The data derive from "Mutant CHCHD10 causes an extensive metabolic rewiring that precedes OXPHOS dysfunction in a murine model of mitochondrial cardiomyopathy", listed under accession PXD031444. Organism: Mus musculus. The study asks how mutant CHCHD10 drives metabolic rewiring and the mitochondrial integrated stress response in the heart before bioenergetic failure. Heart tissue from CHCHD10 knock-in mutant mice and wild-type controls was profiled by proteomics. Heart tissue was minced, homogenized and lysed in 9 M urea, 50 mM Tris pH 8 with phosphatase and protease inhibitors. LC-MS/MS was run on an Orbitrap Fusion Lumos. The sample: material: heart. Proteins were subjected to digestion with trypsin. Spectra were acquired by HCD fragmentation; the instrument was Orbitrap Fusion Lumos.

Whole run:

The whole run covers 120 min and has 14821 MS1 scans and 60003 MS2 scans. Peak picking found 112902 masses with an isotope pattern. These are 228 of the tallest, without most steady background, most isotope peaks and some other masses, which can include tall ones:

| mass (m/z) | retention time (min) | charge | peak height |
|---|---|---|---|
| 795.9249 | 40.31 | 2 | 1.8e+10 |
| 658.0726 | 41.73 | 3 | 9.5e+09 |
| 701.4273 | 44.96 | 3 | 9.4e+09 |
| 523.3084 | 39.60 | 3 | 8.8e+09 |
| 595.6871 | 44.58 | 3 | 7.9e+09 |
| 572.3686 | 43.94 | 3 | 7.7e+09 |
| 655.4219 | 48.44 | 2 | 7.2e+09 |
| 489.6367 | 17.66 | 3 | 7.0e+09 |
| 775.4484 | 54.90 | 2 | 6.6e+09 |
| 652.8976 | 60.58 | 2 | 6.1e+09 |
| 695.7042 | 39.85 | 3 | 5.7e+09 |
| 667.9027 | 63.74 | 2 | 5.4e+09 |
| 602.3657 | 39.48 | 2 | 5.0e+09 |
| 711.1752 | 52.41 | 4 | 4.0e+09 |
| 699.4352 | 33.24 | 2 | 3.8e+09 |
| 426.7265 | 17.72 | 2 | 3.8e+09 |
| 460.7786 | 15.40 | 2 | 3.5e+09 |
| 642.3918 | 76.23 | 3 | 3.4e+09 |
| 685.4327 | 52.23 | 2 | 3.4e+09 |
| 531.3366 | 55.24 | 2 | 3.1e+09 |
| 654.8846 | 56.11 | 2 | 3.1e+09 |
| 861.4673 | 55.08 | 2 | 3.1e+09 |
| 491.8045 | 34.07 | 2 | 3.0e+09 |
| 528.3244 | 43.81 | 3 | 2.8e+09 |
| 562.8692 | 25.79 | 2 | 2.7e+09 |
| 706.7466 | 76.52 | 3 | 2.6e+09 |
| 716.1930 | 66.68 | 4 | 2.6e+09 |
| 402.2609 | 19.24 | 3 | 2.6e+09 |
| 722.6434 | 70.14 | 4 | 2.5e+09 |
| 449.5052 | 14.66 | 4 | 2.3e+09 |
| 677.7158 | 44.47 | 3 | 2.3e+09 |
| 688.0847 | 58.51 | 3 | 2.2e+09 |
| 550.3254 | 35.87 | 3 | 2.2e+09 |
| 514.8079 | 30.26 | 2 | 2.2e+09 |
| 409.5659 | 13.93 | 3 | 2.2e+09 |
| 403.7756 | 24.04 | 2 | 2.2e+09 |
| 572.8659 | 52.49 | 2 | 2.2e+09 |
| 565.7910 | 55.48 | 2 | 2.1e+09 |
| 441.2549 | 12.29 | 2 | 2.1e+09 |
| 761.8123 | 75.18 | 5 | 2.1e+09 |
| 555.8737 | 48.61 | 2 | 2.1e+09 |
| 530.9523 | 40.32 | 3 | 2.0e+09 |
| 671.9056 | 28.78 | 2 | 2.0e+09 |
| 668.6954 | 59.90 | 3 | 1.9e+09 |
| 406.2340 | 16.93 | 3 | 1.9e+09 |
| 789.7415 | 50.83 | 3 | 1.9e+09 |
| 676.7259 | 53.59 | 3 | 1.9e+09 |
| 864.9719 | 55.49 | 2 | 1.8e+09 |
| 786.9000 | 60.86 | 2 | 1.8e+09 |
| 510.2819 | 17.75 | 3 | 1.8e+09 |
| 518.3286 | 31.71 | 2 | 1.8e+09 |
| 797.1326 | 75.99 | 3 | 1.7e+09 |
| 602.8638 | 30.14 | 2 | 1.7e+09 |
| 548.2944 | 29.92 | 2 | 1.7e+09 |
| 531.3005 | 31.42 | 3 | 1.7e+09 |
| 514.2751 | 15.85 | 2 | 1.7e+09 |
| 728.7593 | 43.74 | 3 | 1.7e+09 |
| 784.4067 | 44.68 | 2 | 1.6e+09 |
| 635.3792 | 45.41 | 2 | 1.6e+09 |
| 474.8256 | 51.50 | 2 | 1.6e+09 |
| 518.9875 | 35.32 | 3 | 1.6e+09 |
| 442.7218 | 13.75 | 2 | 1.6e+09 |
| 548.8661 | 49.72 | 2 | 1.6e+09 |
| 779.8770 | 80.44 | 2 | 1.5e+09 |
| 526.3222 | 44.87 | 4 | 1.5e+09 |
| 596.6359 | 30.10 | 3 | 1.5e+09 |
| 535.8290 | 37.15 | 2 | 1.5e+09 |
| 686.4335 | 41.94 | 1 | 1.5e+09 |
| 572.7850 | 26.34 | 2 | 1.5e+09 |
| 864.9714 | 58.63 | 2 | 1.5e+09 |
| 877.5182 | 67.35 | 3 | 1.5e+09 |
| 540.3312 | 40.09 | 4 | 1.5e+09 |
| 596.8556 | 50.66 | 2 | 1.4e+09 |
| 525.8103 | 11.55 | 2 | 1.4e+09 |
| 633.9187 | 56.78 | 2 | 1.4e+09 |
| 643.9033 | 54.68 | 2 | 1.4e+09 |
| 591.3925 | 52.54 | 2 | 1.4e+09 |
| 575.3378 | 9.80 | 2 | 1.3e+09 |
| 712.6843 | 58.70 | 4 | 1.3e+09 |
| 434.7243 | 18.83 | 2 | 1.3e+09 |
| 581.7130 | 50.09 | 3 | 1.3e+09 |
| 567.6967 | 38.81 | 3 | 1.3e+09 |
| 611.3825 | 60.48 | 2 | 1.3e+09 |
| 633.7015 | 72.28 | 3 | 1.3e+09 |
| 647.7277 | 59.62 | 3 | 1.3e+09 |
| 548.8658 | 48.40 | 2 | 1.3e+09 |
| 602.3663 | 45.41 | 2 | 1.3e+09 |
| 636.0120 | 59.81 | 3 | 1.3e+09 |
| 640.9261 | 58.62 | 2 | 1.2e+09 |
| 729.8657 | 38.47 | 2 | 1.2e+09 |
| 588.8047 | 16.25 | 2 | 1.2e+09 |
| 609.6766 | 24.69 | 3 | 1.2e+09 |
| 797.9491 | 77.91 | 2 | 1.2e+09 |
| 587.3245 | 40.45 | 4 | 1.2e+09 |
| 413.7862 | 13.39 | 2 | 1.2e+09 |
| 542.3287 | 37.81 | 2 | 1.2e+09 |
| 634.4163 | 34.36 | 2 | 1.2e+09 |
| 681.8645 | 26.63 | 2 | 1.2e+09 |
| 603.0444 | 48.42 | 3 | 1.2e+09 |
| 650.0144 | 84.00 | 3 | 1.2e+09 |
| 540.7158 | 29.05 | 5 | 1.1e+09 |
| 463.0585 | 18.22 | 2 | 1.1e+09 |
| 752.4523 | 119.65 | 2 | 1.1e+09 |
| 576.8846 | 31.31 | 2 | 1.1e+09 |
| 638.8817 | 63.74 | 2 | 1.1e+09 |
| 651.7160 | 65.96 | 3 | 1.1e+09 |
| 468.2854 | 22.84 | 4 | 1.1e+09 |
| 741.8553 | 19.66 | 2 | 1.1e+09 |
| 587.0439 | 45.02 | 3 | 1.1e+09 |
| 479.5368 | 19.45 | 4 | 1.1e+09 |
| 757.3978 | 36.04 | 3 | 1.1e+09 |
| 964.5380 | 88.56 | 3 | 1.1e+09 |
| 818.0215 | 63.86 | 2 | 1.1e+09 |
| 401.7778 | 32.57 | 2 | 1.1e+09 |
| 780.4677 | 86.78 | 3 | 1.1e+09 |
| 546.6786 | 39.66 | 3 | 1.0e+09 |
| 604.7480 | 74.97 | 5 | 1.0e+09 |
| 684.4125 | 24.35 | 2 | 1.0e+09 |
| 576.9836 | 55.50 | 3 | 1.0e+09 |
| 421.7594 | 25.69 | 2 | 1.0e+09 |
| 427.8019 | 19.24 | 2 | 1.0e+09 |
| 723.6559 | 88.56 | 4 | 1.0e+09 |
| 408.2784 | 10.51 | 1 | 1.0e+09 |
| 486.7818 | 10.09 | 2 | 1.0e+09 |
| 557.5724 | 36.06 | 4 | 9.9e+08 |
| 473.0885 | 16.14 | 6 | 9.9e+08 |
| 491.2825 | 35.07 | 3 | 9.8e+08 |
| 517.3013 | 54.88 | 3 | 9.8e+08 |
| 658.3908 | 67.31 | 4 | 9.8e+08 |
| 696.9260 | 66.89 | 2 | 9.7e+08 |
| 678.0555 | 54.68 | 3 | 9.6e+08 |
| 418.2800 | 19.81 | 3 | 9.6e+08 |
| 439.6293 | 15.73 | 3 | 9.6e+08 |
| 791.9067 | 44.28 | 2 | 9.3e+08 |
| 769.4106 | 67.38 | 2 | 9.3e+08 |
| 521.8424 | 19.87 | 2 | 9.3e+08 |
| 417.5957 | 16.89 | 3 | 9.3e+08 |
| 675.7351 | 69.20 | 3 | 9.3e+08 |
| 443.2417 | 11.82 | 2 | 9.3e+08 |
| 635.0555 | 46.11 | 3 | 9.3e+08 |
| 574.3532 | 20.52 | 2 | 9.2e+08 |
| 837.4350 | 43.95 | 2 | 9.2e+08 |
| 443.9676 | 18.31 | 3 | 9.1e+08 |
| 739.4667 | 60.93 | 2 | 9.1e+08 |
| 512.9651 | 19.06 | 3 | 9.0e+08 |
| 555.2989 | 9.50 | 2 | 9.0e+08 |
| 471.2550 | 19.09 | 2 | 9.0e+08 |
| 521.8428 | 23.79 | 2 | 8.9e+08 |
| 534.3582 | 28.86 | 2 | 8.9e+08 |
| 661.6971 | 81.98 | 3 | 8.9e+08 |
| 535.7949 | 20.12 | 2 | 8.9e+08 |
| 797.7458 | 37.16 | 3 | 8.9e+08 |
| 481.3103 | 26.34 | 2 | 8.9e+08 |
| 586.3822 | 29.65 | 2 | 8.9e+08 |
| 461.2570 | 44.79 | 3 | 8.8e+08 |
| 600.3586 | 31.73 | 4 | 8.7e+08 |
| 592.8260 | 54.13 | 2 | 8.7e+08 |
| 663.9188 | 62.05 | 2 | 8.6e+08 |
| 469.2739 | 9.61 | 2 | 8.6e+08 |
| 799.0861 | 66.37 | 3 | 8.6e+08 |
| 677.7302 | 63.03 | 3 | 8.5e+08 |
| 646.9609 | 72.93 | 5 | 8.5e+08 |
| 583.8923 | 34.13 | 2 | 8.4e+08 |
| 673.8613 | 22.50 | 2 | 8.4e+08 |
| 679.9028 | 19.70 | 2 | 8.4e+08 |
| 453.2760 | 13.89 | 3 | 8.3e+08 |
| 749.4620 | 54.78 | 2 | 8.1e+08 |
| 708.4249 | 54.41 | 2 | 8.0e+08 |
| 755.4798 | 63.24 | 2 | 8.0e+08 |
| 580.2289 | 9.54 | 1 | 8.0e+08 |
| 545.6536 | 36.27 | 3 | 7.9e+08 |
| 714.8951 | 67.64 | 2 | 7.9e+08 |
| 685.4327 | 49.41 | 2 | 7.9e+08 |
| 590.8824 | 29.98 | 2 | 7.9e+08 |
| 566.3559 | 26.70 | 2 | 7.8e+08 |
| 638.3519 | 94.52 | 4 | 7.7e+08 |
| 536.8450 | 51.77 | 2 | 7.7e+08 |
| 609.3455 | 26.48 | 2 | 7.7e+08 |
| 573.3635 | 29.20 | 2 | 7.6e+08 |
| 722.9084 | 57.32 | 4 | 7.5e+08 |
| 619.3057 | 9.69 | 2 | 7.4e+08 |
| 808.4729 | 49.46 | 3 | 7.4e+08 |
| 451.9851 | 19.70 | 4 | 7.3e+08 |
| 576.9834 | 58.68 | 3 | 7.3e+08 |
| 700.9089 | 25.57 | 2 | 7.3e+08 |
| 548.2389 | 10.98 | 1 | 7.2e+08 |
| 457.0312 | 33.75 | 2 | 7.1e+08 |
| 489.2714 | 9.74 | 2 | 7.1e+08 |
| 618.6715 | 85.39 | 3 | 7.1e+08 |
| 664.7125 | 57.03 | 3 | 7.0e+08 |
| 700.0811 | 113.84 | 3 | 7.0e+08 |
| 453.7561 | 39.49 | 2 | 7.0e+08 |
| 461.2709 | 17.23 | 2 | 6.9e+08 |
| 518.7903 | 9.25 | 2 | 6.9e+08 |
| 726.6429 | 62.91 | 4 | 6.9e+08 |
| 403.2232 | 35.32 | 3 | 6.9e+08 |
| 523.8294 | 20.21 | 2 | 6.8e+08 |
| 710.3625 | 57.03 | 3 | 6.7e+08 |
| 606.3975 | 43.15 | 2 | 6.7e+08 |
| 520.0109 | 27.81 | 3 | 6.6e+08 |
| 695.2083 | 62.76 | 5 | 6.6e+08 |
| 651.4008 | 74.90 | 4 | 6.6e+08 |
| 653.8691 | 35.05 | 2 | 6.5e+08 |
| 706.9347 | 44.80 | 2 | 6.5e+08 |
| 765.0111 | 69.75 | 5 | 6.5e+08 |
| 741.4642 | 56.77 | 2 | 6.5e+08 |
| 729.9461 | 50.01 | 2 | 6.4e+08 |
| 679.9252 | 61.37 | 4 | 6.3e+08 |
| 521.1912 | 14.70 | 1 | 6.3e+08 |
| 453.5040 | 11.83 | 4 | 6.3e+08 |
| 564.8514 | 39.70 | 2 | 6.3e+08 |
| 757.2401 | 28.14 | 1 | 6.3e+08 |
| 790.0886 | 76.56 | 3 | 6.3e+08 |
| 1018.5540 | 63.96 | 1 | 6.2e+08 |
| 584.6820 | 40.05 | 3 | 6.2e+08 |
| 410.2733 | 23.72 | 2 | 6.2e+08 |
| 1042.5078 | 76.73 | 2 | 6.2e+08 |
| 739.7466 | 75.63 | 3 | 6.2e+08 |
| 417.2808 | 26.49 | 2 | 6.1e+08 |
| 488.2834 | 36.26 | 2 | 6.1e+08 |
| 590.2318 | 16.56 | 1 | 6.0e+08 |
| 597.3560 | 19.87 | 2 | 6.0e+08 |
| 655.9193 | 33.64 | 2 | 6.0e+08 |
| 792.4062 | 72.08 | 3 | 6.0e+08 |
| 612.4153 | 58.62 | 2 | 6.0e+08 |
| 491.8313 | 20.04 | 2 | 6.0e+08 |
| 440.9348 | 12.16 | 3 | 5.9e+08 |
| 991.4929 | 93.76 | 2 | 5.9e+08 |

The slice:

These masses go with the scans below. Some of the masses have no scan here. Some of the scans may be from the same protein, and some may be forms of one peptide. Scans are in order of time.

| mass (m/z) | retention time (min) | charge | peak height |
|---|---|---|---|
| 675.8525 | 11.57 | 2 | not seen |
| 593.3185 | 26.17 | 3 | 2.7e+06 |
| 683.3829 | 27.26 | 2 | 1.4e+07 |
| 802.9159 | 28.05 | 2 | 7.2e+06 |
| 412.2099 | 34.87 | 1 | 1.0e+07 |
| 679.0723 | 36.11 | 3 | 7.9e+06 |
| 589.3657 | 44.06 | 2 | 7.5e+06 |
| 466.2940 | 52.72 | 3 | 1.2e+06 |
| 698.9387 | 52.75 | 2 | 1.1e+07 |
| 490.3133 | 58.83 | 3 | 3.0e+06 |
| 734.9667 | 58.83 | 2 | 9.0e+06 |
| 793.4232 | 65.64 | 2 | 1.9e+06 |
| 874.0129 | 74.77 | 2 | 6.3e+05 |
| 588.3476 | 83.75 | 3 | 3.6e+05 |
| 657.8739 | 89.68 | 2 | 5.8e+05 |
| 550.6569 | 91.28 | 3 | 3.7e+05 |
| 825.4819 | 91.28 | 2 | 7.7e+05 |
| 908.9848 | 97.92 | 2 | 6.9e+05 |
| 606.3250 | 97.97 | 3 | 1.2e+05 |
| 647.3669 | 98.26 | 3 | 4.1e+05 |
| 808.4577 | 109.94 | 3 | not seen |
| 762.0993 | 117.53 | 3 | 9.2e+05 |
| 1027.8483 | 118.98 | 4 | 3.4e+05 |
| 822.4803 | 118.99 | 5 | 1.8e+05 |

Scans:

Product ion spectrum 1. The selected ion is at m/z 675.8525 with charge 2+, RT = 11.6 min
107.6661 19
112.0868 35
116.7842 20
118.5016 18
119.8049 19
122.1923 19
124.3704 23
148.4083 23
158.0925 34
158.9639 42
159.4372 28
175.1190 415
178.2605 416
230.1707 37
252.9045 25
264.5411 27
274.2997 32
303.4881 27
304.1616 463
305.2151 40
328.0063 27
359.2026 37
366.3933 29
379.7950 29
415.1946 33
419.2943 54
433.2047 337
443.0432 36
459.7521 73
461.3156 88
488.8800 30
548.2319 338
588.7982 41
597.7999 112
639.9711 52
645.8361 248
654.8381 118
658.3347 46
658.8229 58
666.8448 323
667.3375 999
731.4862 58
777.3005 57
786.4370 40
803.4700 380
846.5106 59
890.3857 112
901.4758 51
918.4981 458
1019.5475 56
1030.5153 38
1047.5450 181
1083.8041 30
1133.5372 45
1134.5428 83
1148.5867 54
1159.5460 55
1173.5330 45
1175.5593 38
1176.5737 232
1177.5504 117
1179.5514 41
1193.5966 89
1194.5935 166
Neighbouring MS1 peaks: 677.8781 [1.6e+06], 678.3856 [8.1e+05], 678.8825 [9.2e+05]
Ions assigned:
| m/z | ion |
|---|---|
| 175.1190 | y1+ +R |
| 304.1616 | y2+ +E |
| 433.2047 | y3+ +E |
| 548.2319 | y4+ +D |
| 777.3005 | y7+ +GGD |
| 890.3857 | y8+ +L |
| 461.3156 | b1+ +[+304.2071]-R |
| 803.4700 | b5+ |
| 918.4981 | b6+ +D |
| 459.7521 | b6++ |
| 1047.5450 | b7+ +E |
| 1176.5737 | b8+ +E |
| 588.7982 | b8++ |
| 158.0925 | y1-NH3+ |
| 415.1946 | y3-H2O+ |
| 786.4370 | b5-NH3+ |
| 901.4758 | b6-NH3+ |
| 1030.5153 | b7-NH3+ |
| 1159.5460 | b8-NH3+ |
| 1019.5475 | a7+ |
| 1148.5867 | a8+ |
| 666.8448 | p-H2O++ |
| 667.3375 | p-NH3++ |
| 112.0868 | imm. R-NH3 |
| 305.2151 | intact tag |
Putative peptide: [+304.2071]-RLGGDDEER
Confidence in the match: 0.99
Protein: Eukaryotic translation initiation factor 3 subunit A (Eif3a, P23116)

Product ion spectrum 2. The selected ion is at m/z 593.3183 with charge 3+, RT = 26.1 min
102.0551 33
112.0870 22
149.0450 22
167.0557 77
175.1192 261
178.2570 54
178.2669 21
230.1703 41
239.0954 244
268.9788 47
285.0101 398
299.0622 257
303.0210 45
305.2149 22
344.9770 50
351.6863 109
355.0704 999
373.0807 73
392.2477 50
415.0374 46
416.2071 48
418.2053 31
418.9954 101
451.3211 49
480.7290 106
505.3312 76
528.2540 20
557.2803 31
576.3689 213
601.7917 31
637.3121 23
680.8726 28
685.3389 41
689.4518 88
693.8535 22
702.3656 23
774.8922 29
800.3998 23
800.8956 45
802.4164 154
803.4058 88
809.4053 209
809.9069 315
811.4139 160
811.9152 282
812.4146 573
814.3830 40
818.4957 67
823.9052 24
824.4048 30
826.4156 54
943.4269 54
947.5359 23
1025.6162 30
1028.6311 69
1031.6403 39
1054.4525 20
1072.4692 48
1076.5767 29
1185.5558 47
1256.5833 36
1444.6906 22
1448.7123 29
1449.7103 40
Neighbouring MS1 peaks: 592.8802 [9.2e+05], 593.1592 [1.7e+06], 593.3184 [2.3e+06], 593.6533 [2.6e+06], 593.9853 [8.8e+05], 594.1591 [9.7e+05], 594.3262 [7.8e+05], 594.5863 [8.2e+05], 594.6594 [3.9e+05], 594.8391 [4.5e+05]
Ions assigned:
| m/z | ion |
|---|---|
| 175.1192 | y1+ +R |
| 418.2053 | y3+ +QD |
| 702.3656 | y5+ +QR |
| 351.6863 | y5++ |
| 416.2071 | y6++ +E |
| 480.7290 | y7++ +E |
| 601.7917 | y9++ +LE |
| 637.3121 | y10++ +A |
| 693.8535 | y11++ +L |
| 392.2477 | b1+ +[+304.2071]-S |
| 505.3312 | b2+ +L |
| 576.3689 | b3+ +A |
| 689.4518 | b4+ +L |
| 818.4957 | b5+ +E |
| 947.5359 | b6+ +E |
| 1076.5767 | b7+ +E |
| 680.8726 | b9++ +QR |
| 802.4164 | b11++ +QD |
| 557.2803 | y4-NH3+ |
| 685.3389 | y5-NH3+ |
| 814.3830 | y6-NH3+ |
| 943.4269 | y7-NH3+ |
| 1072.4692 | y8-NH3+ |
| 1185.5558 | y9-NH3+ |
| 1256.5833 | y10-NH3+ |
| 528.2540 | internal QRQD |
| 102.0551 | imm. E |
| 112.0870 | imm. R-NH3 |
| 305.2149 | intact tag |
Putative peptide: [+304.2071]-SLALEEEQRQDR
Confidence in the match: 0.99
Protein: Protein-cysteine N-palmitoyltransferase HHAT-like protein (Hhatl, Q9D1G3)

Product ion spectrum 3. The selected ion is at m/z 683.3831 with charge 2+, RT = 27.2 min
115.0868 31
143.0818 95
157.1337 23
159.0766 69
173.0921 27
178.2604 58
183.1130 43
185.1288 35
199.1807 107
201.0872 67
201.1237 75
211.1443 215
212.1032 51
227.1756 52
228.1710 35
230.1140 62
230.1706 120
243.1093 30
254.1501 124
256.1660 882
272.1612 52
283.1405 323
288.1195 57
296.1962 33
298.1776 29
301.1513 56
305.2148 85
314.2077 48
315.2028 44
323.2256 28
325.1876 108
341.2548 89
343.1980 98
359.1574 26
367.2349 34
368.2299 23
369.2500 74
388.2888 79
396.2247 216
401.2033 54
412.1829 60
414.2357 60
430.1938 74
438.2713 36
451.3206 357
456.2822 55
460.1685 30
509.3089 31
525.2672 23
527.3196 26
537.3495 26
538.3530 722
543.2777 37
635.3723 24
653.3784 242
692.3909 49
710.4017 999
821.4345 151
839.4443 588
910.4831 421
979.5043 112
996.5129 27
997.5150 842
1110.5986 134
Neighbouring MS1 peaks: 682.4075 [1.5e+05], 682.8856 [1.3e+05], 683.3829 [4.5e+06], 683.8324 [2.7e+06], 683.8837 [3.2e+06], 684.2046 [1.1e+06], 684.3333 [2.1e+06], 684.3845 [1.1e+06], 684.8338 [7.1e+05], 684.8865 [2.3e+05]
Ions assigned:
| m/z | ion |
|---|---|
| 451.3206 | y1+ +K[+304.2071] |
| 538.3530 | y2+ +S |
| 653.3784 | y3+ +D |
| 710.4017 | y4+ +G |
| 839.4443 | y5+ +E |
| 910.4831 | y6+ +A |
| 997.5150 | y7+ +S |
| 1110.5986 | y8+ +I |
| 143.0818 | b2+ +AA |
| 256.1660 | b3+ +I |
| 369.2500 | b4+ +I |
| 456.2822 | b5+ +S |
| 527.3196 | b6+ +A |
| 635.3723 | y3-H2O+ |
| 692.3909 | y4-H2O+ |
| 821.4345 | y5-H2O+ |
| 979.5043 | y7-H2O+ |
| 438.2713 | b5-H2O+ |
| 509.3089 | b6-H2O+ |
| 115.0868 | a2+ |
| 228.1710 | a3+ |
| 341.2548 | a4+ |
| 157.1337 | internal AI-CO |
| 159.0766 | internal SA |
| 173.0921 | internal AE-CO |
| 183.1130 | internal IS-H2O |
| 185.1288 | internal AI |
| 199.1807 | internal II-CO |
| 201.0872 | internal AE |
| 201.1237 | internal IS |
| 227.1756 | internal II |
| 254.1501 | internal ISA-H2O |
| 272.1612 | internal ISA |
| 288.1195 | internal SAE |
| 296.1962 | internal IIS-H2O |
| 314.2077 | internal IIS |
| 401.2033 | internal ISAE |
| 305.2148 | intact tag |
Putative peptide: AAIISAEGDSK[+304.2071]
Confidence in the match: 0.99
Protein: Prohibitin 1 (Phb1, P67778)

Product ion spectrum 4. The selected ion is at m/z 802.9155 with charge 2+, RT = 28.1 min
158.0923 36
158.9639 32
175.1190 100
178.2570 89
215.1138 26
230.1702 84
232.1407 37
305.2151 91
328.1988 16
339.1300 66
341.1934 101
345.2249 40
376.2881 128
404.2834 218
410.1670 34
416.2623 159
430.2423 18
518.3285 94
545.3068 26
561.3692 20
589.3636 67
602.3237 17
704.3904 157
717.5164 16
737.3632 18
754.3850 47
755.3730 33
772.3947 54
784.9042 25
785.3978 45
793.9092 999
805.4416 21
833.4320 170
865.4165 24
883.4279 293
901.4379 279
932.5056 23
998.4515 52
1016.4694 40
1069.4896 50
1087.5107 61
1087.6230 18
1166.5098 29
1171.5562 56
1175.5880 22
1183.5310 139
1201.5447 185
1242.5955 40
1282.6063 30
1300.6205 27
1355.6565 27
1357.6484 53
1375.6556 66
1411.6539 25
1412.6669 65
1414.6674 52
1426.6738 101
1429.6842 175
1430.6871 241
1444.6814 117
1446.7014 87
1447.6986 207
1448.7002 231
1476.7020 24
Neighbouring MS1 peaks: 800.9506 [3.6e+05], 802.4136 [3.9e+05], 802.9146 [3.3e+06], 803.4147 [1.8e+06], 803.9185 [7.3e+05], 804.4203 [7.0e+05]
Ions assigned:
| m/z | ion |
|---|---|
| 175.1190 | y1+ +R |
| 901.4379 | y7+ |
| 1016.4694 | y8+ +D |
| 1087.5107 | y9+ +A |
| 518.3285 | b2+ +[+304.2071]-RG |
| 589.3636 | b3+ +A |
| 704.3904 | b4+ +D |
| 1430.6871 | b10+ |
| 158.0923 | y1-NH3+ |
| 883.4279 | y7-H2O+ |
| 998.4515 | y8-H2O+ |
| 1069.4896 | y9-H2O+ |
| 1412.6669 | b10-H2O+ |
| 561.3692 | a3+ |
| 793.9092 | p-H2O++ |
Putative peptide: [+304.2071]-RGADDDRGPWR
Confidence in the match: 0.75
Protein: Eukaryotic translation initiation factor 3 subunit A (Eif3a, P23116), if the peptide is right

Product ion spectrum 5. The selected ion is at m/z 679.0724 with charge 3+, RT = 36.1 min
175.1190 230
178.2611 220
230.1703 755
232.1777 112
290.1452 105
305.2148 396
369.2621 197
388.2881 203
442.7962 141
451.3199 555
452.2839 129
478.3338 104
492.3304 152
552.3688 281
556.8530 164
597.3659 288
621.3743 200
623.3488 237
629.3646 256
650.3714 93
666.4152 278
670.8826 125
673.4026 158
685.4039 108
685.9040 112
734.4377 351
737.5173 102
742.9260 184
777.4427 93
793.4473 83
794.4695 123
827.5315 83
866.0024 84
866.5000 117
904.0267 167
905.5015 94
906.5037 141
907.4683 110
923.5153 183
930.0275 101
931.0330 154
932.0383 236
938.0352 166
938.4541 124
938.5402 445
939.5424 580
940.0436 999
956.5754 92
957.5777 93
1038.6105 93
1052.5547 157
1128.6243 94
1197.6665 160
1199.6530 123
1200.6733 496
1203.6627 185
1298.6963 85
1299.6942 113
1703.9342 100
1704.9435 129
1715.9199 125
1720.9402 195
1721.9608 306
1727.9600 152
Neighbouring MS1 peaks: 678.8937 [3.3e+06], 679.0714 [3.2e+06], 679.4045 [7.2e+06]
Ions assigned:
| m/z | ion |
|---|---|
| 451.3199 | y1+ +K[+304.2071] |
| 552.3688 | y2+ +T |
| 666.4152 | y3+ +N |
| 794.4695 | y4+ +Q |
| 923.5153 | y5+ +E |
| 1052.5547 | y6+ +E |
| 1298.6963 | y8+ +FV |
| 737.5173 | b1+ +[+304.2071]-K[+304.2071] |
| 369.2621 | b1++ |
| 442.7962 | b2++ +F |
| 492.3304 | b3++ +V |
| 556.8530 | b4++ +E |
| 621.3743 | b5++ +E |
| 685.4039 | b6++ +Q |
| 777.4427 | y4-NH3+ |
| 905.5015 | y5-H2O+ |
| 673.4026 | p-NH3+++ |
| 305.2148 | intact tag |
| 685.9040 | b6++ 13C |
| 1299.6942 | y8+ 13C |
Putative peptide: [+304.2071]-K[+304.2071]FVEEQNTK[+304.2071]
Confidence in the match: 0.99
Protein: Synapse-associated protein 1 (Syap1, Q9D5V6)

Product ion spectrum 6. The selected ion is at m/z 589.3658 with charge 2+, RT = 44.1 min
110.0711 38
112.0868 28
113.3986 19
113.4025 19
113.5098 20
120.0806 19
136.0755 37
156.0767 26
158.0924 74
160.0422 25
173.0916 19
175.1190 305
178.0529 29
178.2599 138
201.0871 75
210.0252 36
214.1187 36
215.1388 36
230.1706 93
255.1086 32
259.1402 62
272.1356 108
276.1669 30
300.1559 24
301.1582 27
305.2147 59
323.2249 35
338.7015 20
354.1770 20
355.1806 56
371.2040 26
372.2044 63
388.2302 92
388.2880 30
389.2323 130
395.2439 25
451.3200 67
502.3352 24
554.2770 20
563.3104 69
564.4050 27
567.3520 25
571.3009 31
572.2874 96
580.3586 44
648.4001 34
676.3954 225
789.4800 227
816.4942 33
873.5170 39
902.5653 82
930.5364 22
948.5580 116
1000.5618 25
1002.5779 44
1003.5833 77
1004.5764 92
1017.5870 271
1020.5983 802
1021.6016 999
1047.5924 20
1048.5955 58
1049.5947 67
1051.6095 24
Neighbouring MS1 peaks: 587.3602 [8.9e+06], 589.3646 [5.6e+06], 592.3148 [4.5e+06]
Ions assigned:
| m/z | ion |
|---|---|
| 175.1190 | y1+ +R |
| 276.1669 | y2+ +T |
| 502.3352 | y4+ +LL |
| 816.4942 | y8+ |
| 563.3104 | b4+ |
| 676.3954 | b5+ +L |
| 789.4800 | b6+ +L |
| 902.5653 | b7+ +L |
| 158.0924 | y1-NH3+ |
| 259.1402 | y2-NH3+ |
| 648.4001 | a5+ |
| 580.3586 | p-H2O++ |
| 112.0868 | imm. R-NH3 |
| 305.2147 | intact tag |
Putative peptide: [+304.2071]-GSGGLLLTR
Confidence in the match: 0.99
Protein: D-aspartate oxidase (Ddo, Q922Z0)

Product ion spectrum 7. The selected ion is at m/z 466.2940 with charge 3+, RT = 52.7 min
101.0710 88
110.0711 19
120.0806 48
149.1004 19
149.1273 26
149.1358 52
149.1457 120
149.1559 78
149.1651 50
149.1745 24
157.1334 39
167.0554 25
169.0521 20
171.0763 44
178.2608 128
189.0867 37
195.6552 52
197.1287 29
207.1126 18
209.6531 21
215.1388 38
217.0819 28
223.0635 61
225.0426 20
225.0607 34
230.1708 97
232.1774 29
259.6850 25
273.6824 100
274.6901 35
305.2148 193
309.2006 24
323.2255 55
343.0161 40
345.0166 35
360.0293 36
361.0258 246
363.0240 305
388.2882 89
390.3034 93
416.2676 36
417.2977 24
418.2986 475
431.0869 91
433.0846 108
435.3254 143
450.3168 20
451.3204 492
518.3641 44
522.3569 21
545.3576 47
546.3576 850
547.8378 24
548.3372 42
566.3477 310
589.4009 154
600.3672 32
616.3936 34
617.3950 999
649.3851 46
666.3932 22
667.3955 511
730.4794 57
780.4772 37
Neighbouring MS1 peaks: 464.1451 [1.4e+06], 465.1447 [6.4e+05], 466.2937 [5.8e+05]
Ions assigned:
| m/z | ion |
|---|---|
| 451.3204 | y1+ +K[+304.2071] |
| 566.3477 | y2+ +D |
| 667.3955 | y3+ +T |
| 780.4772 | y4+ +I |
| 418.2986 | b1+ +[+304.2071]-L |
| 546.3576 | b2+ +Q |
| 617.3950 | b3+ +A |
| 730.4794 | b4+ +I |
| 548.3372 | y2-H2O+ |
| 649.3851 | y3-H2O+ |
| 600.3672 | b3-NH3+ |
| 390.3034 | a1+ |
| 518.3641 | a2+ |
| 589.4009 | a3+ |
| 189.0867 | internal TD-CO |
| 197.1287 | internal IT-H2O |
| 215.1388 | internal IT |
| 217.0819 | internal TD |
| 101.0710 | imm. Q |
| 305.2148 | intact tag |
Putative peptide: [+304.2071]-LQAITDK[+304.2071]
Confidence in the match: 0.99
Protein: Palmdelphin (Palmd, Q9JHU2)

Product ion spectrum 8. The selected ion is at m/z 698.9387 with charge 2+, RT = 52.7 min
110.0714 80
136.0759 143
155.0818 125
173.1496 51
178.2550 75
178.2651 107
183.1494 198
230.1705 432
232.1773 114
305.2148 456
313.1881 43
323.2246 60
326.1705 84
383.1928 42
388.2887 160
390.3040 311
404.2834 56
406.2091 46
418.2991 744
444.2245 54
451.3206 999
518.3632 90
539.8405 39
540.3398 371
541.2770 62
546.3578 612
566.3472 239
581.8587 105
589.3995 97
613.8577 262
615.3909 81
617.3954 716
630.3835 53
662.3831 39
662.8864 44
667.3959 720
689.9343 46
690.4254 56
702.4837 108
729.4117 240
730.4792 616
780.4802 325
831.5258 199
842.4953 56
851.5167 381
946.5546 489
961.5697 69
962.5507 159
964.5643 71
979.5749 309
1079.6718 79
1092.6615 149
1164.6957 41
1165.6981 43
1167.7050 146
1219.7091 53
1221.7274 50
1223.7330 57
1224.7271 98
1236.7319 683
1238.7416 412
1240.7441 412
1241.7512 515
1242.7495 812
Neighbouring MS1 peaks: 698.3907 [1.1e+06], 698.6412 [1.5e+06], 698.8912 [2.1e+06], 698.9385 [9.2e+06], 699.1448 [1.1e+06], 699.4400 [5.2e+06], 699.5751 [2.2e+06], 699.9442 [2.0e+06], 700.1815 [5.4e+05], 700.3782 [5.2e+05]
The same neutral mass as scan 7, at another charge and at about the same time. The peaks in common include that scan's b1+, b2+, b3+, b4+, y1+, y2+, y3+ and y4+.
Ions assigned:
| m/z | ion |
|---|---|
| 451.3206 | y1+ +K[+304.2071] |
| 566.3472 | y2+ +D |
| 667.3959 | y3+ +T |
| 780.4802 | y4+ +I |
| 851.5167 | y5+ +A |
| 979.5749 | y6+ +Q |
| 418.2991 | b1+ +[+304.2071]-L |
| 546.3578 | b2+ +Q |
| 617.3954 | b3+ +A |
| 730.4792 | b4+ +I |
| 831.5258 | b5+ +T |
| 946.5546 | b6+ +D |
| 961.5697 | y6-H2O+ |
| 962.5507 | y6-NH3+ |
| 390.3040 | a1+ |
| 518.3632 | a2+ |
| 589.3995 | a3+ |
| 702.4837 | a4+ |
| 689.9343 | p-H2O++ |
| 690.4254 | p-NH3++ |
| 313.1881 | internal QAI |
| 305.2148 | intact tag |
Putative peptide: [+304.2071]-LQAITDK[+304.2071]
Confidence in the match: 0.99
Protein: Palmdelphin (Palmd, Q9JHU2)

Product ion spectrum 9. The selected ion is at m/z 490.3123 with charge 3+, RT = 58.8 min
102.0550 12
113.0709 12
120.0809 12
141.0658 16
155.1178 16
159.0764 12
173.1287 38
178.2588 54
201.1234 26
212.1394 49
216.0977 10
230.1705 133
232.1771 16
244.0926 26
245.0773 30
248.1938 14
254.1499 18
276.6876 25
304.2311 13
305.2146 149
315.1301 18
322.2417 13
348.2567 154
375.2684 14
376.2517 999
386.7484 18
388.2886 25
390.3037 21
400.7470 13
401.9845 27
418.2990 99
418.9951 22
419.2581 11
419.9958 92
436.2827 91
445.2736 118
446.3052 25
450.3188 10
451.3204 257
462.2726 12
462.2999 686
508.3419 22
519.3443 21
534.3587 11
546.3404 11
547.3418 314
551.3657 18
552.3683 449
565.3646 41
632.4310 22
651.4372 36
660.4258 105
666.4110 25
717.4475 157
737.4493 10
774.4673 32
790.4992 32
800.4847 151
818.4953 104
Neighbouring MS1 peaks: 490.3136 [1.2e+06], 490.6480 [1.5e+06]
Ions assigned:
| m/z | ion |
|---|---|
| 451.3204 | y1+ +K[+304.2071] |
| 552.3683 | y2+ +T |
| 276.6876 | y2++ |
| 651.4372 | y3+ +V |
| 418.2990 | b1+ +[+304.2071]-L |
| 547.3418 | b2+ +E |
| 660.4258 | b3+ +L |
| 717.4475 | b4+ +G |
| 818.4953 | b5+ +T |
| 534.3587 | y2-H2O+ |
| 800.4847 | b5-H2O+ |
| 390.3037 | a1+ |
| 519.3443 | a2+ |
| 632.4310 | a3+ |
| 790.4992 | a5+ |
| 102.0550 | imm. E |
| 305.2146 | intact tag |
Putative peptide: [+304.2071]-LELGTVTK[+304.2071]
Confidence in the match: 0.99
Protein: Arpin (Arpin, Q9D0A3)

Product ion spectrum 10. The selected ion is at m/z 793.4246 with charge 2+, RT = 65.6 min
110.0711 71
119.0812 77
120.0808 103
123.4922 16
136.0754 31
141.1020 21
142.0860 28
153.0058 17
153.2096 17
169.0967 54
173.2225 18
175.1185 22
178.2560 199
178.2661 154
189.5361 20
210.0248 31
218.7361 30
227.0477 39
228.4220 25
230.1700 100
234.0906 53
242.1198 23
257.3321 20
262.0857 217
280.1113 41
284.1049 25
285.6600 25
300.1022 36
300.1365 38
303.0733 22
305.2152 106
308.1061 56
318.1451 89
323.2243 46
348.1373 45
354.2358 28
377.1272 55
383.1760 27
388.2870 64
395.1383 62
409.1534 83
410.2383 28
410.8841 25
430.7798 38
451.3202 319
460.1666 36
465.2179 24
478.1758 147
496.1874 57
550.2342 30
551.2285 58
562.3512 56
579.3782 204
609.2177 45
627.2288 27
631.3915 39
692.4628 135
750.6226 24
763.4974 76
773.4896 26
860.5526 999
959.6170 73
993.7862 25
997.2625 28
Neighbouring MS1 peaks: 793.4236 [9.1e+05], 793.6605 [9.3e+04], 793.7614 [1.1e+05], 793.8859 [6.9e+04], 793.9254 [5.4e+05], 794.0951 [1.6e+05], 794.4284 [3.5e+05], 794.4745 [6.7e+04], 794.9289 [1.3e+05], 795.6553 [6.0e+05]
Ions assigned:
| m/z | ion |
|---|---|
| 451.3202 | y1+ +K[+304.2071] |
| 579.3782 | y2+ +Q |
| 692.4628 | y3+ +L |
| 763.4974 | y4+ +A |
| 860.5526 | y5+ +P |
| 430.7798 | y5++ |
| 959.6170 | y6+ +V |
| 262.0857 | b2+ +TC[+57.0215] |
| 409.1534 | b3+ +F |
| 496.1874 | b4+ +S |
| 627.2288 | b5+ +M |
| 562.3512 | y2-NH3+ |
| 478.1758 | b4-H2O+ |
| 609.2177 | b5-H2O+ |
| 234.0906 | a2+ |
| 141.1020 | internal PA-CO |
| 169.0967 | internal PA |
| 280.1113 | internal C[+57.0215]F-CO |
| 308.1061 | internal C[+57.0215]F |
| 377.1272 | internal C[+57.0215]FS-H2O |
| 395.1383 | internal C[+57.0215]FS |
| 410.2383 | internal PALQ |
| 465.2179 | internal FSMV |
| 120.0808 | imm. F |
| 305.2152 | intact tag |
Putative peptide: TC[+57.0215]FSMVPALQK[+304.2071]
Confidence in the match: 0.99
Protein: Isochorismatase domain-containing protein 2A (Isoc2a, P85094)

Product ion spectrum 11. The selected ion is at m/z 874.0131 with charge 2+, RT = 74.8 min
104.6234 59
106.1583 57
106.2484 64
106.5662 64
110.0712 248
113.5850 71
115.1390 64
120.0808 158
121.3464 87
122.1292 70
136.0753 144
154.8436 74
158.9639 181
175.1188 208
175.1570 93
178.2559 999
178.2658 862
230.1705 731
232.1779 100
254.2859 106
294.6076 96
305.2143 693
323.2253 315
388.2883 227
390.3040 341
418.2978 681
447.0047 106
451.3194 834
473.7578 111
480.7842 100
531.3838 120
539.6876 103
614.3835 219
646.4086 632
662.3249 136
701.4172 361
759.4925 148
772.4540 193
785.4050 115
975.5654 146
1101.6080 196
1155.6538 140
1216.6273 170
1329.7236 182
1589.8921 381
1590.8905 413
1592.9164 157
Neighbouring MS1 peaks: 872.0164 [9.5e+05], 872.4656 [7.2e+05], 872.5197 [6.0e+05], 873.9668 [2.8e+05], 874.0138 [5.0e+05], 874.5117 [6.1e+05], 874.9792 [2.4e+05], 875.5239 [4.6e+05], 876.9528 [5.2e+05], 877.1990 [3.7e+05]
Ions assigned:
| m/z | ion |
|---|---|
| 451.3194 | y1+ +K[+304.2071] |
| 614.3835 | y2+ +Y |
| 701.4172 | y3+ +S |
| 772.4540 | y4+ +A |
| 1101.6080 | y7+ +LDT |
| 1216.6273 | y8+ +D |
| 1329.7236 | y9+ +L |
| 418.2978 | b1+ +[+304.2071]-I |
| 531.3838 | b2+ +L |
| 646.4086 | b3+ +D |
| 759.4925 | b4+ +L |
| 975.5654 | b6+ +DT |
| 390.3040 | a1+ |
| 136.0753 | imm. Y |
| 305.2143 | intact tag |
Putative peptide: [+304.2071]-ILDLDTASYK[+304.2071]
Confidence in the match: 0.99
Protein: Growth arrest-specific protein 6 (Gas6, Q61592)

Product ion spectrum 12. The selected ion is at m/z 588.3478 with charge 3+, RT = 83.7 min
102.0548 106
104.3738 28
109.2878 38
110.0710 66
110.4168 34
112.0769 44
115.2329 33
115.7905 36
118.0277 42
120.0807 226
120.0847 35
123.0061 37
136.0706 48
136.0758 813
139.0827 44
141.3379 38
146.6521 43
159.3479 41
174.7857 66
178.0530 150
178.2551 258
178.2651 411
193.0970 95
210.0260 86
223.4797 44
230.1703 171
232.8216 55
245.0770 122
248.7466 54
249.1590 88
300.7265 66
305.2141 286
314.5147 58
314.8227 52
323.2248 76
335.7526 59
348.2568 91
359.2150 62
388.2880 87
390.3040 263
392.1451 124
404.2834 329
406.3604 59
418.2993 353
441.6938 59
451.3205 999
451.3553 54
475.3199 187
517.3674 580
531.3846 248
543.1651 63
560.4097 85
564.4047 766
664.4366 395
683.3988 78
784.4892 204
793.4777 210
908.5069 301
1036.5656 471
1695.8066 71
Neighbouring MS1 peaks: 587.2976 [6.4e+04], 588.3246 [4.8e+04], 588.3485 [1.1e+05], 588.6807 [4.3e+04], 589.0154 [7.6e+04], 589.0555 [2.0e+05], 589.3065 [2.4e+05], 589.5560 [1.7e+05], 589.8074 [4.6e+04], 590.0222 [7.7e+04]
Ions assigned:
| m/z | ion |
|---|---|
| 451.3205 | y1+ +K[+304.2071] |
| 564.4047 | y2+ +L |
| 784.4892 | y4+ +GY |
| 404.2834 | b1+ +[+304.2071]-V |
| 517.3674 | b2+ +L |
| 664.4366 | b3+ +F |
| 793.4777 | b4+ +E |
| 908.5069 | b5+ +D |
| 1036.5656 | b7+ +AG |
| 245.0770 | internal ED |
| 392.1451 | internal FED |
| 102.0548 | imm. E |
| 120.0807 | imm. F |
| 136.0758 | imm. Y |
| 305.2141 | intact tag |
Putative peptide: [+304.2071]-VLFEDAGYLK[+304.2071]
Confidence in the match: 0.99
Protein: N-acetylglucosamine-1-phosphotransferase subunit gamma (Gnptg, Q6S5C2)

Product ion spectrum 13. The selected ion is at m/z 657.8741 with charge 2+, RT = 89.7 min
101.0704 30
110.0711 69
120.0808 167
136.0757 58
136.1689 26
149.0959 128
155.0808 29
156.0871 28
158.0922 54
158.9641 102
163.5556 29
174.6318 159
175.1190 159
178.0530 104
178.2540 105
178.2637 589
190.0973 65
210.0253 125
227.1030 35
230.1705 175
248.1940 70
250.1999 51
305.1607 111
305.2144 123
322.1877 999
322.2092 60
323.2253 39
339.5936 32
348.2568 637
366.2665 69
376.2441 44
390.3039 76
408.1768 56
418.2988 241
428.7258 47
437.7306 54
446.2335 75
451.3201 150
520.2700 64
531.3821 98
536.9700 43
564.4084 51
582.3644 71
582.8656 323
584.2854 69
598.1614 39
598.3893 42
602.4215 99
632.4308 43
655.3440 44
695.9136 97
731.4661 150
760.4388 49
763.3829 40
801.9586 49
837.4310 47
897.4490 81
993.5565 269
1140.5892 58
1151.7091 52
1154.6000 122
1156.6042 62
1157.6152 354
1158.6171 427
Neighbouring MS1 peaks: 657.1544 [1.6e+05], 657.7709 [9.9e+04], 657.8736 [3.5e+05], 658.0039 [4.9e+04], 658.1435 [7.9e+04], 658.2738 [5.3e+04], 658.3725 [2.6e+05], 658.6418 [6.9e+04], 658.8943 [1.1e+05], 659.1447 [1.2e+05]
Ions assigned:
| m/z | ion |
|---|---|
| 175.1190 | y1+ +R |
| 322.1877 | y2+ +F |
| 584.2854 | y4+ +FD |
| 897.4490 | y7+ +LAE |
| 418.2988 | b1+ +[+304.2071]-L |
| 531.3821 | b2+ +L |
| 602.4215 | b3+ +A |
| 731.4661 | b4+ +E |
| 993.5565 | b6+ +FD |
| 158.0922 | y1-NH3+ |
| 305.1607 | y2-NH3+ |
| 390.3039 | a1+ |
| 120.0808 | imm. F |
| 305.2144 | intact tag |
Putative peptide: [+304.2071]-LLAEFDFR
Confidence in the match: 0.99
Protein: Growth arrest-specific protein 6 (Gas6, Q61592)

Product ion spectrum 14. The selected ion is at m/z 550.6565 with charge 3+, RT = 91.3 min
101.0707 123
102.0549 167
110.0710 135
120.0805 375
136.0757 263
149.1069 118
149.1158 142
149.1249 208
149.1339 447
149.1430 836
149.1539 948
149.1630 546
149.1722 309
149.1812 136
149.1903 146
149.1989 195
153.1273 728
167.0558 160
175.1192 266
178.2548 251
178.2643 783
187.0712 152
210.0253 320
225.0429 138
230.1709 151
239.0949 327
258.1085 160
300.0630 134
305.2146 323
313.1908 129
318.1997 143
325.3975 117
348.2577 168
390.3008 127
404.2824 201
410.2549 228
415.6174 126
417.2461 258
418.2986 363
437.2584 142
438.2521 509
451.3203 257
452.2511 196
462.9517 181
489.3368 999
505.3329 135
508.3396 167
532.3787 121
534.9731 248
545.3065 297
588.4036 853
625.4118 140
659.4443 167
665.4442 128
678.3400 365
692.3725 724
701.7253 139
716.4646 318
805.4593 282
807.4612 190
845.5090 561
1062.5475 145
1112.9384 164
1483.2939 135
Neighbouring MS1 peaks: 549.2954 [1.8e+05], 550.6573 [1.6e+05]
Ions assigned:
| m/z | ion |
|---|---|
| 175.1192 | y1+ +R |
| 417.2461 | y3+ +LE |
| 545.3065 | y4+ +Q |
| 692.3725 | y5+ +F |
| 805.4593 | y6+ +L |
| 1062.5475 | y9+ +AGE |
| 418.2986 | b1+ +[+304.2071]-I |
| 489.3368 | b2+ +A |
| 588.4036 | b3+ +V |
| 659.4443 | b4+ +A |
| 716.4646 | b5+ +G |
| 845.5090 | b6+ +E |
| 390.3008 | a1+ |
| 258.1085 | internal AGE |
| 101.0707 | imm. Q |
| 102.0549 | imm. E |
| 120.0805 | imm. F |
| 305.2146 | intact tag |
Putative peptide: [+304.2071]-IAVAGELFQLER
Confidence in the match: 0.99
Protein: Growth arrest-specific protein 6 (Gas6, Q61592)

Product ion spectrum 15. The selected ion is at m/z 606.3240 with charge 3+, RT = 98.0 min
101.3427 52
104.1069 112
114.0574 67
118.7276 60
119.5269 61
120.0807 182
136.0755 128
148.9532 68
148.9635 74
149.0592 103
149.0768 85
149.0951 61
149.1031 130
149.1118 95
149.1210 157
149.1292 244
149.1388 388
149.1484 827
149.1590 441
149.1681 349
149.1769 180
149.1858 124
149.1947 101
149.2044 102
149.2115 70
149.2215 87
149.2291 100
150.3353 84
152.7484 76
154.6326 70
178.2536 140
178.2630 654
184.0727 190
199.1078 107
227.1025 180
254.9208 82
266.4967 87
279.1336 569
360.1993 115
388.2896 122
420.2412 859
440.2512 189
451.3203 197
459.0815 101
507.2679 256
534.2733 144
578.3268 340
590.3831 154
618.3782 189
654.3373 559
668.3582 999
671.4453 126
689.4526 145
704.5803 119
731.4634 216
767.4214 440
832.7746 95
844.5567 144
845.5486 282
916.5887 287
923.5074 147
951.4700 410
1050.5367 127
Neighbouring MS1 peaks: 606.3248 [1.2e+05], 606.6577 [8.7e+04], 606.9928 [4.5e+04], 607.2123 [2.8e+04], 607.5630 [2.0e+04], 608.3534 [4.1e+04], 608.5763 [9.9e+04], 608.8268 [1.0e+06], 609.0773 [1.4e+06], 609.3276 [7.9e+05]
Ions assigned:
| m/z | ion |
|---|---|
| 360.1993 | y4+ |
| 507.2679 | y5+ +F |
| 654.3373 | y6+ +F |
| 767.4214 | y7+ +L |
| 923.5074 | y9+ +GV |
| 668.3582 | b3+ +[+304.2071]-TFD |
| 951.4700 | b6+ +PEG |
| 1050.5367 | b7+ +V |
| 120.0807 | imm. F |
Putative peptide: [+304.2071]-TFDPEGVLFFAGGR
Confidence in the match: 0.99
Protein: Growth arrest-specific protein 6 (Gas6, Q61592)

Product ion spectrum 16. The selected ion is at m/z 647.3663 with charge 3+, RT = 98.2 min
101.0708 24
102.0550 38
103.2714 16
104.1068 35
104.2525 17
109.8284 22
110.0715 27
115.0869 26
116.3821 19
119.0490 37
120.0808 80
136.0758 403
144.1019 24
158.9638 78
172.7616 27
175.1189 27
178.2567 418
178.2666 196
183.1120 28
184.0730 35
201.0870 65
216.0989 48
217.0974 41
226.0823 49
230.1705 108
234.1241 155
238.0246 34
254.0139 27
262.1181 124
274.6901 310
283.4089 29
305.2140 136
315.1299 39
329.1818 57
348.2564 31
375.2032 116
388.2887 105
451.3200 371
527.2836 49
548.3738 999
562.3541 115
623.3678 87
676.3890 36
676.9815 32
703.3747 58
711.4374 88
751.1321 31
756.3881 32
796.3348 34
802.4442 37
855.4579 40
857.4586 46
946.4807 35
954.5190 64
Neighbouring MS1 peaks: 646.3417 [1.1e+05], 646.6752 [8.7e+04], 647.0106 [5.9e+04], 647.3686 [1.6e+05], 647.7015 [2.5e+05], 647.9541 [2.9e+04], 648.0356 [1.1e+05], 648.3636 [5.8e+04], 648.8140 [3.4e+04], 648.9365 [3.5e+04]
Ions assigned:
| m/z | ion |
|---|---|
| 451.3200 | y1+ +K[+304.2071] |
| 548.3738 | y2+ +P |
| 274.6901 | y2++ |
| 711.4374 | y3+ +Y |
| 262.1181 | b2+ +NF |
| 375.2032 | b3+ +I |
| 703.3747 | b6+ +SQI |
| 802.4442 | b7+ +V |
| 234.1241 | a2+ |
| 201.0870 | internal AE |
| 216.0989 | internal SQ |
| 315.1299 | internal AEN |
| 329.1818 | internal ISQ |
| 101.0708 | imm. Q |
| 102.0550 | imm. E |
| 120.0808 | imm. F |
| 136.0758 | imm. Y |
| 305.2140 | intact tag |
Putative peptide: NFISQIVAENLYPK[+304.2071]
Confidence in the match: 0.99
Protein: Torsin-1B (Tor1b, Q9ER41)

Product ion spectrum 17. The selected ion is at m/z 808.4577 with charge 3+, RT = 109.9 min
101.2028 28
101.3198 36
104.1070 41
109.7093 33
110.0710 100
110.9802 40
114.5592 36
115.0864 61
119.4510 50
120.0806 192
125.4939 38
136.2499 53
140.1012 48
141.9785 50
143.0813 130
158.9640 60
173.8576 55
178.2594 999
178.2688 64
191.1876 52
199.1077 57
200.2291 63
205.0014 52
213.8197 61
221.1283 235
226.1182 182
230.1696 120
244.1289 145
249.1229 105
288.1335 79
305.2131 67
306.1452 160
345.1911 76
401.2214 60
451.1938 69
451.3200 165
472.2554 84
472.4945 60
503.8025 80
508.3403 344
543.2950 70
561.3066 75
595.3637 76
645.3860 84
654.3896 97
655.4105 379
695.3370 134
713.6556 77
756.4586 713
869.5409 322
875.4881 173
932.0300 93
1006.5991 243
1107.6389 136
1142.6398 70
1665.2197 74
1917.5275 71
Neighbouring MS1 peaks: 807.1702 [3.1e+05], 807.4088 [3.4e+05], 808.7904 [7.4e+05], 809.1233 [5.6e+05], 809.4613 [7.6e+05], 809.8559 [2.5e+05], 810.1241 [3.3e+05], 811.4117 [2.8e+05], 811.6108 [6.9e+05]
Ions assigned:
| m/z | ion |
|---|---|
| 451.3200 | y1+ +K[+304.2071] |
| 508.3403 | y2+ +G |
| 655.4105 | y3+ +F |
| 756.4586 | y4+ +T |
| 869.5409 | y5+ +L |
| 1006.5991 | y6+ +H |
| 503.8025 | y6++ |
| 1107.6389 | y7+ +T |
| 654.3896 | y9++ +SL |
| 875.4881 | y13++ |
| 932.0300 | y14++ +I |
| 143.0813 | b2+ +AA |
| 244.1289 | b3+ +T |
| 561.3066 | b6+ +FGL |
| 645.3860 | y9-H2O++ |
| 226.1182 | b3-H2O+ |
| 543.2950 | b6-H2O+ |
| 115.0864 | a2+ |
| 221.1283 | internal TF-CO |
| 249.1229 | internal TF |
| 288.1335 | internal TFG-H2O |
| 306.1452 | internal TFG |
| 110.0710 | imm. H |
| 120.0806 | imm. F |
| 305.2131 | intact tag |
Putative peptide: AATFGLILDDVSLTHLTFGK[+304.2071]
Confidence in the match: 0.99
Protein: Prohibitin 1 (Phb1, P67778)

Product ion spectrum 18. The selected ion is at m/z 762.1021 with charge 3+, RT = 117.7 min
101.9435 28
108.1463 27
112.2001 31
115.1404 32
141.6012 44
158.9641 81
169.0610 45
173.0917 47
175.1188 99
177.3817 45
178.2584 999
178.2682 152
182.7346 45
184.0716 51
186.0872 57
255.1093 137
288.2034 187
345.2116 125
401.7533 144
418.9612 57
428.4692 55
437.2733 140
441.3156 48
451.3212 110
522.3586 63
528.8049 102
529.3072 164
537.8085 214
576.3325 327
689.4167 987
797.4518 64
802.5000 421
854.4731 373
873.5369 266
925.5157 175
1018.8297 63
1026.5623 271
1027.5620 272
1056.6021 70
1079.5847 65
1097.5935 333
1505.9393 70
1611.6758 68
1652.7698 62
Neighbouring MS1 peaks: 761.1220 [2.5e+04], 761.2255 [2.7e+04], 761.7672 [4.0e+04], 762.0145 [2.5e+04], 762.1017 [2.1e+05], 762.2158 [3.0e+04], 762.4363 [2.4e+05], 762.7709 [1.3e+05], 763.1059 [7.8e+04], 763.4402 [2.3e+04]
Ions assigned:
| m/z | ion |
|---|---|
| 175.1188 | y1+ +R |
| 288.2034 | y2+ +L |
| 797.4518 | y7+ |
| 854.4731 | y8+ +G |
| 925.5157 | y9+ +A |
| 1026.5623 | y10+ +T |
| 1097.5935 | y11+ +A |
| 576.3325 | b3+ +[+304.2071]-AAE |
| 689.4167 | b4+ +L |
| 802.5000 | b5+ +I |
| 873.5369 | b6+ +A |
| 1079.5847 | y11-H2O+ |
| 1056.6021 | b8-H2O+ |
| 173.0917 | internal AT |
| 186.0872 | internal AN |
| 1027.5620 | y10+ 13C |
Putative peptide: [+304.2071]-AAELIANSLATAGD[-18.0106]GLIELR
Confidence in the match: 0.55
Could also be: [+304.2071]-AAELIANSLATAGDGLIE[-18.0106]LR (0.30)
Same sequence; the site is what is uncertain.
Protein: Prohibitin 1 (Phb1, P67778)

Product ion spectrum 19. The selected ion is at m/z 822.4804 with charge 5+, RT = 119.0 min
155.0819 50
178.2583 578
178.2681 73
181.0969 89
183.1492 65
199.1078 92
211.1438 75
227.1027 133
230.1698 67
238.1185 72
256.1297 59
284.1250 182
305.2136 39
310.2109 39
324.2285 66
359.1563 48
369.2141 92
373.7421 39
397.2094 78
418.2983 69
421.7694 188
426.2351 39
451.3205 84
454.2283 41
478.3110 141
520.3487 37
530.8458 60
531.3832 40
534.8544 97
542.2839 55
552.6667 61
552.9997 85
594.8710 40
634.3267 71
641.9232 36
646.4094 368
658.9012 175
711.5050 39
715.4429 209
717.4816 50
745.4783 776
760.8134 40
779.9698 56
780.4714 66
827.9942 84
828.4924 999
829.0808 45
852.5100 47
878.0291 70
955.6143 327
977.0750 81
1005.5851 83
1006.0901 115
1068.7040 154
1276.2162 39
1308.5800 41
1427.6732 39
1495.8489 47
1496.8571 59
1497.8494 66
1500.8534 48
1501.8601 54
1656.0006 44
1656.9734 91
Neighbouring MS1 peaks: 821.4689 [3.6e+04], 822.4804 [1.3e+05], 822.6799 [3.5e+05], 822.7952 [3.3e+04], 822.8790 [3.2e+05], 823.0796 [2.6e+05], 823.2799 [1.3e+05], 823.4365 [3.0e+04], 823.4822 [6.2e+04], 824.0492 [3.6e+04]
Ions assigned:
| m/z | ion |
|---|---|
| 451.3205 | y1+ +K[+304.2071] |
| 530.8458 | y7++ |
| 594.8710 | y8++ +Q |
| 658.9012 | y10++ +GA |
| 715.4429 | y11++ +L |
| 779.9698 | y12++ +E |
| 828.4924 | y13++ +P |
| 552.6667 | y13+++ |
| 878.0291 | y14++ +V |
| 977.0750 | y16++ +PT |
| 1005.5851 | y17++ +G |
| 418.2983 | b1+ +[+304.2071]-L |
| 531.3832 | b2+ +L |
| 646.4094 | b3+ +D |
| 745.4783 | b4+ +V |
| 955.6143 | b6+ +PI |
| 1068.7040 | b7+ +L |
| 520.3487 | y2-H2O+ |
| 310.2109 | y3-H2O++ |
| 1276.2162 | y22-H2O++ |
| 717.4816 | a4+ |
| 155.0819 | internal GP |
| 181.0969 | internal PT-H2O |
| 183.1492 | internal PI-CO |
| 199.1078 | internal PT |
| 211.1438 | internal PI |
| 227.1027 | internal PE |
| 238.1185 | internal GPT-H2O |
| 256.1297 | internal GPT |
| 284.1250 | internal PEG |
| 324.2285 | internal PIL |
| 359.1563 | internal TEQ |
| 369.2141 | internal LGPT |
| 397.2094 | internal PEGL |
| 454.2283 | internal PEGLG |
| 305.2136 | intact tag |
| 552.9997 | y13+++ 13C |
| 780.4714 | y12++ 13C |
| 1006.0901 | y17++ 13C |
Putative peptide: [+304.2071]-LLDVPILLTEQYPEGLGPTVPELGAQGIRPVSK[+304.2071]
Confidence in the match: 0.99
Protein: Isochorismatase domain-containing protein 2A (Isoc2a, P85094)

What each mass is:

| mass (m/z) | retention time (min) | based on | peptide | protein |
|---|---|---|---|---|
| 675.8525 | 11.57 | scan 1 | [+304.2071]-RLGGDDEER | Eif3a |
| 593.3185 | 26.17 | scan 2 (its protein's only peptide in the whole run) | [+304.2071]-SLALEEEQRQDR | Hhatl (rests on one peptide) |
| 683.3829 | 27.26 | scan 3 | AAIISAEGDSK[+304.2071] | Phb1 |
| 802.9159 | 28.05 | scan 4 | [+304.2071]-RGADDDRGPWR (uncertain) | Eif3a, if the peptide is right |
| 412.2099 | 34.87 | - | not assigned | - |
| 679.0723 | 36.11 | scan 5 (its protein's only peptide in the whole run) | [+304.2071]-K[+304.2071]FVEEQNTK[+304.2071] | Syap1 (rests on one peptide) |
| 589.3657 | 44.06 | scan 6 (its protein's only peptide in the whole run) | [+304.2071]-GSGGLLLTR | Ddo (rests on one peptide) |
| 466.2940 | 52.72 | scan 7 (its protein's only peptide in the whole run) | [+304.2071]-LQAITDK[+304.2071] | Palmd (rests on one peptide) |
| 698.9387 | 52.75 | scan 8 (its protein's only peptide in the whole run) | [+304.2071]-LQAITDK[+304.2071] | Palmd (rests on one peptide) |
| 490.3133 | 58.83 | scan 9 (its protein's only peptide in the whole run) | [+304.2071]-LELGTVTK[+304.2071] | Arpin (rests on one peptide) |
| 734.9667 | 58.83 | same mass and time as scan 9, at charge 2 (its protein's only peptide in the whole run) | [+304.2071]-LELGTVTK[+304.2071] | Arpin (rests on one peptide) |
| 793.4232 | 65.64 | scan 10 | TC[+57.0215]FSMVPALQK[+304.2071] | Isoc2a |
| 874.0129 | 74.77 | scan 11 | [+304.2071]-ILDLDTASYK[+304.2071] | Gas6 |
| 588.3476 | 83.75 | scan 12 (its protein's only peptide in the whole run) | [+304.2071]-VLFEDAGYLK[+304.2071] | Gnptg (rests on one peptide) |
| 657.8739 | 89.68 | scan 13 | [+304.2071]-LLAEFDFR | Gas6 |
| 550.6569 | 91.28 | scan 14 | [+304.2071]-IAVAGELFQLER | Gas6 |
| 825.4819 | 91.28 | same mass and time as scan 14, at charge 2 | [+304.2071]-IAVAGELFQLER | Gas6 |
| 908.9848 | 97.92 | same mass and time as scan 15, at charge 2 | [+304.2071]-TFDPEGVLFFAGGR | Gas6 |
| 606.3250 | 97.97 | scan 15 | [+304.2071]-TFDPEGVLFFAGGR | Gas6 |
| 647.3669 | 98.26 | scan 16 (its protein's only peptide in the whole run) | NFISQIVAENLYPK[+304.2071] | Tor1b (rests on one peptide) |
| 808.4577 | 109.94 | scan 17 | AATFGLILDDVSLTHLTFGK[+304.2071] | Phb1 |
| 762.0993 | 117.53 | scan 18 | [+304.2071]-AAELIANSLATAGD[-18.0106]GLIELR (site uncertain) | Phb1 |
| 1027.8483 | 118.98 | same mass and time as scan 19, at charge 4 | [+304.2071]-LLDVPILLTEQYPEGLGPTVPELGAQGIRPVSK[+304.2071] | Isoc2a |
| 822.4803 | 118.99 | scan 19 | [+304.2071]-LLDVPILLTEQYPEGLGPTVPELGAQGIRPVSK[+304.2071] | Isoc2a |

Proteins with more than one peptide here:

- Scans 3, 17 and 18: 3 peptides of Prohibitin 1 (Phb1, P67778). These scans cover residues 158-177 and 209-239 of its 272 residues.
- Scans 10 and 19: 2 peptides of Isochorismatase domain-containing protein 2A (Isoc2a, P85094). These scans cover residues 50-93 of its 206 residues.
- Scans 11, 13, 14 and 15: 4 peptides of Growth arrest-specific protein 6 (Gas6, Q61592). These scans cover residues 316-337, 400-411 and 648-657 of its 674 residues.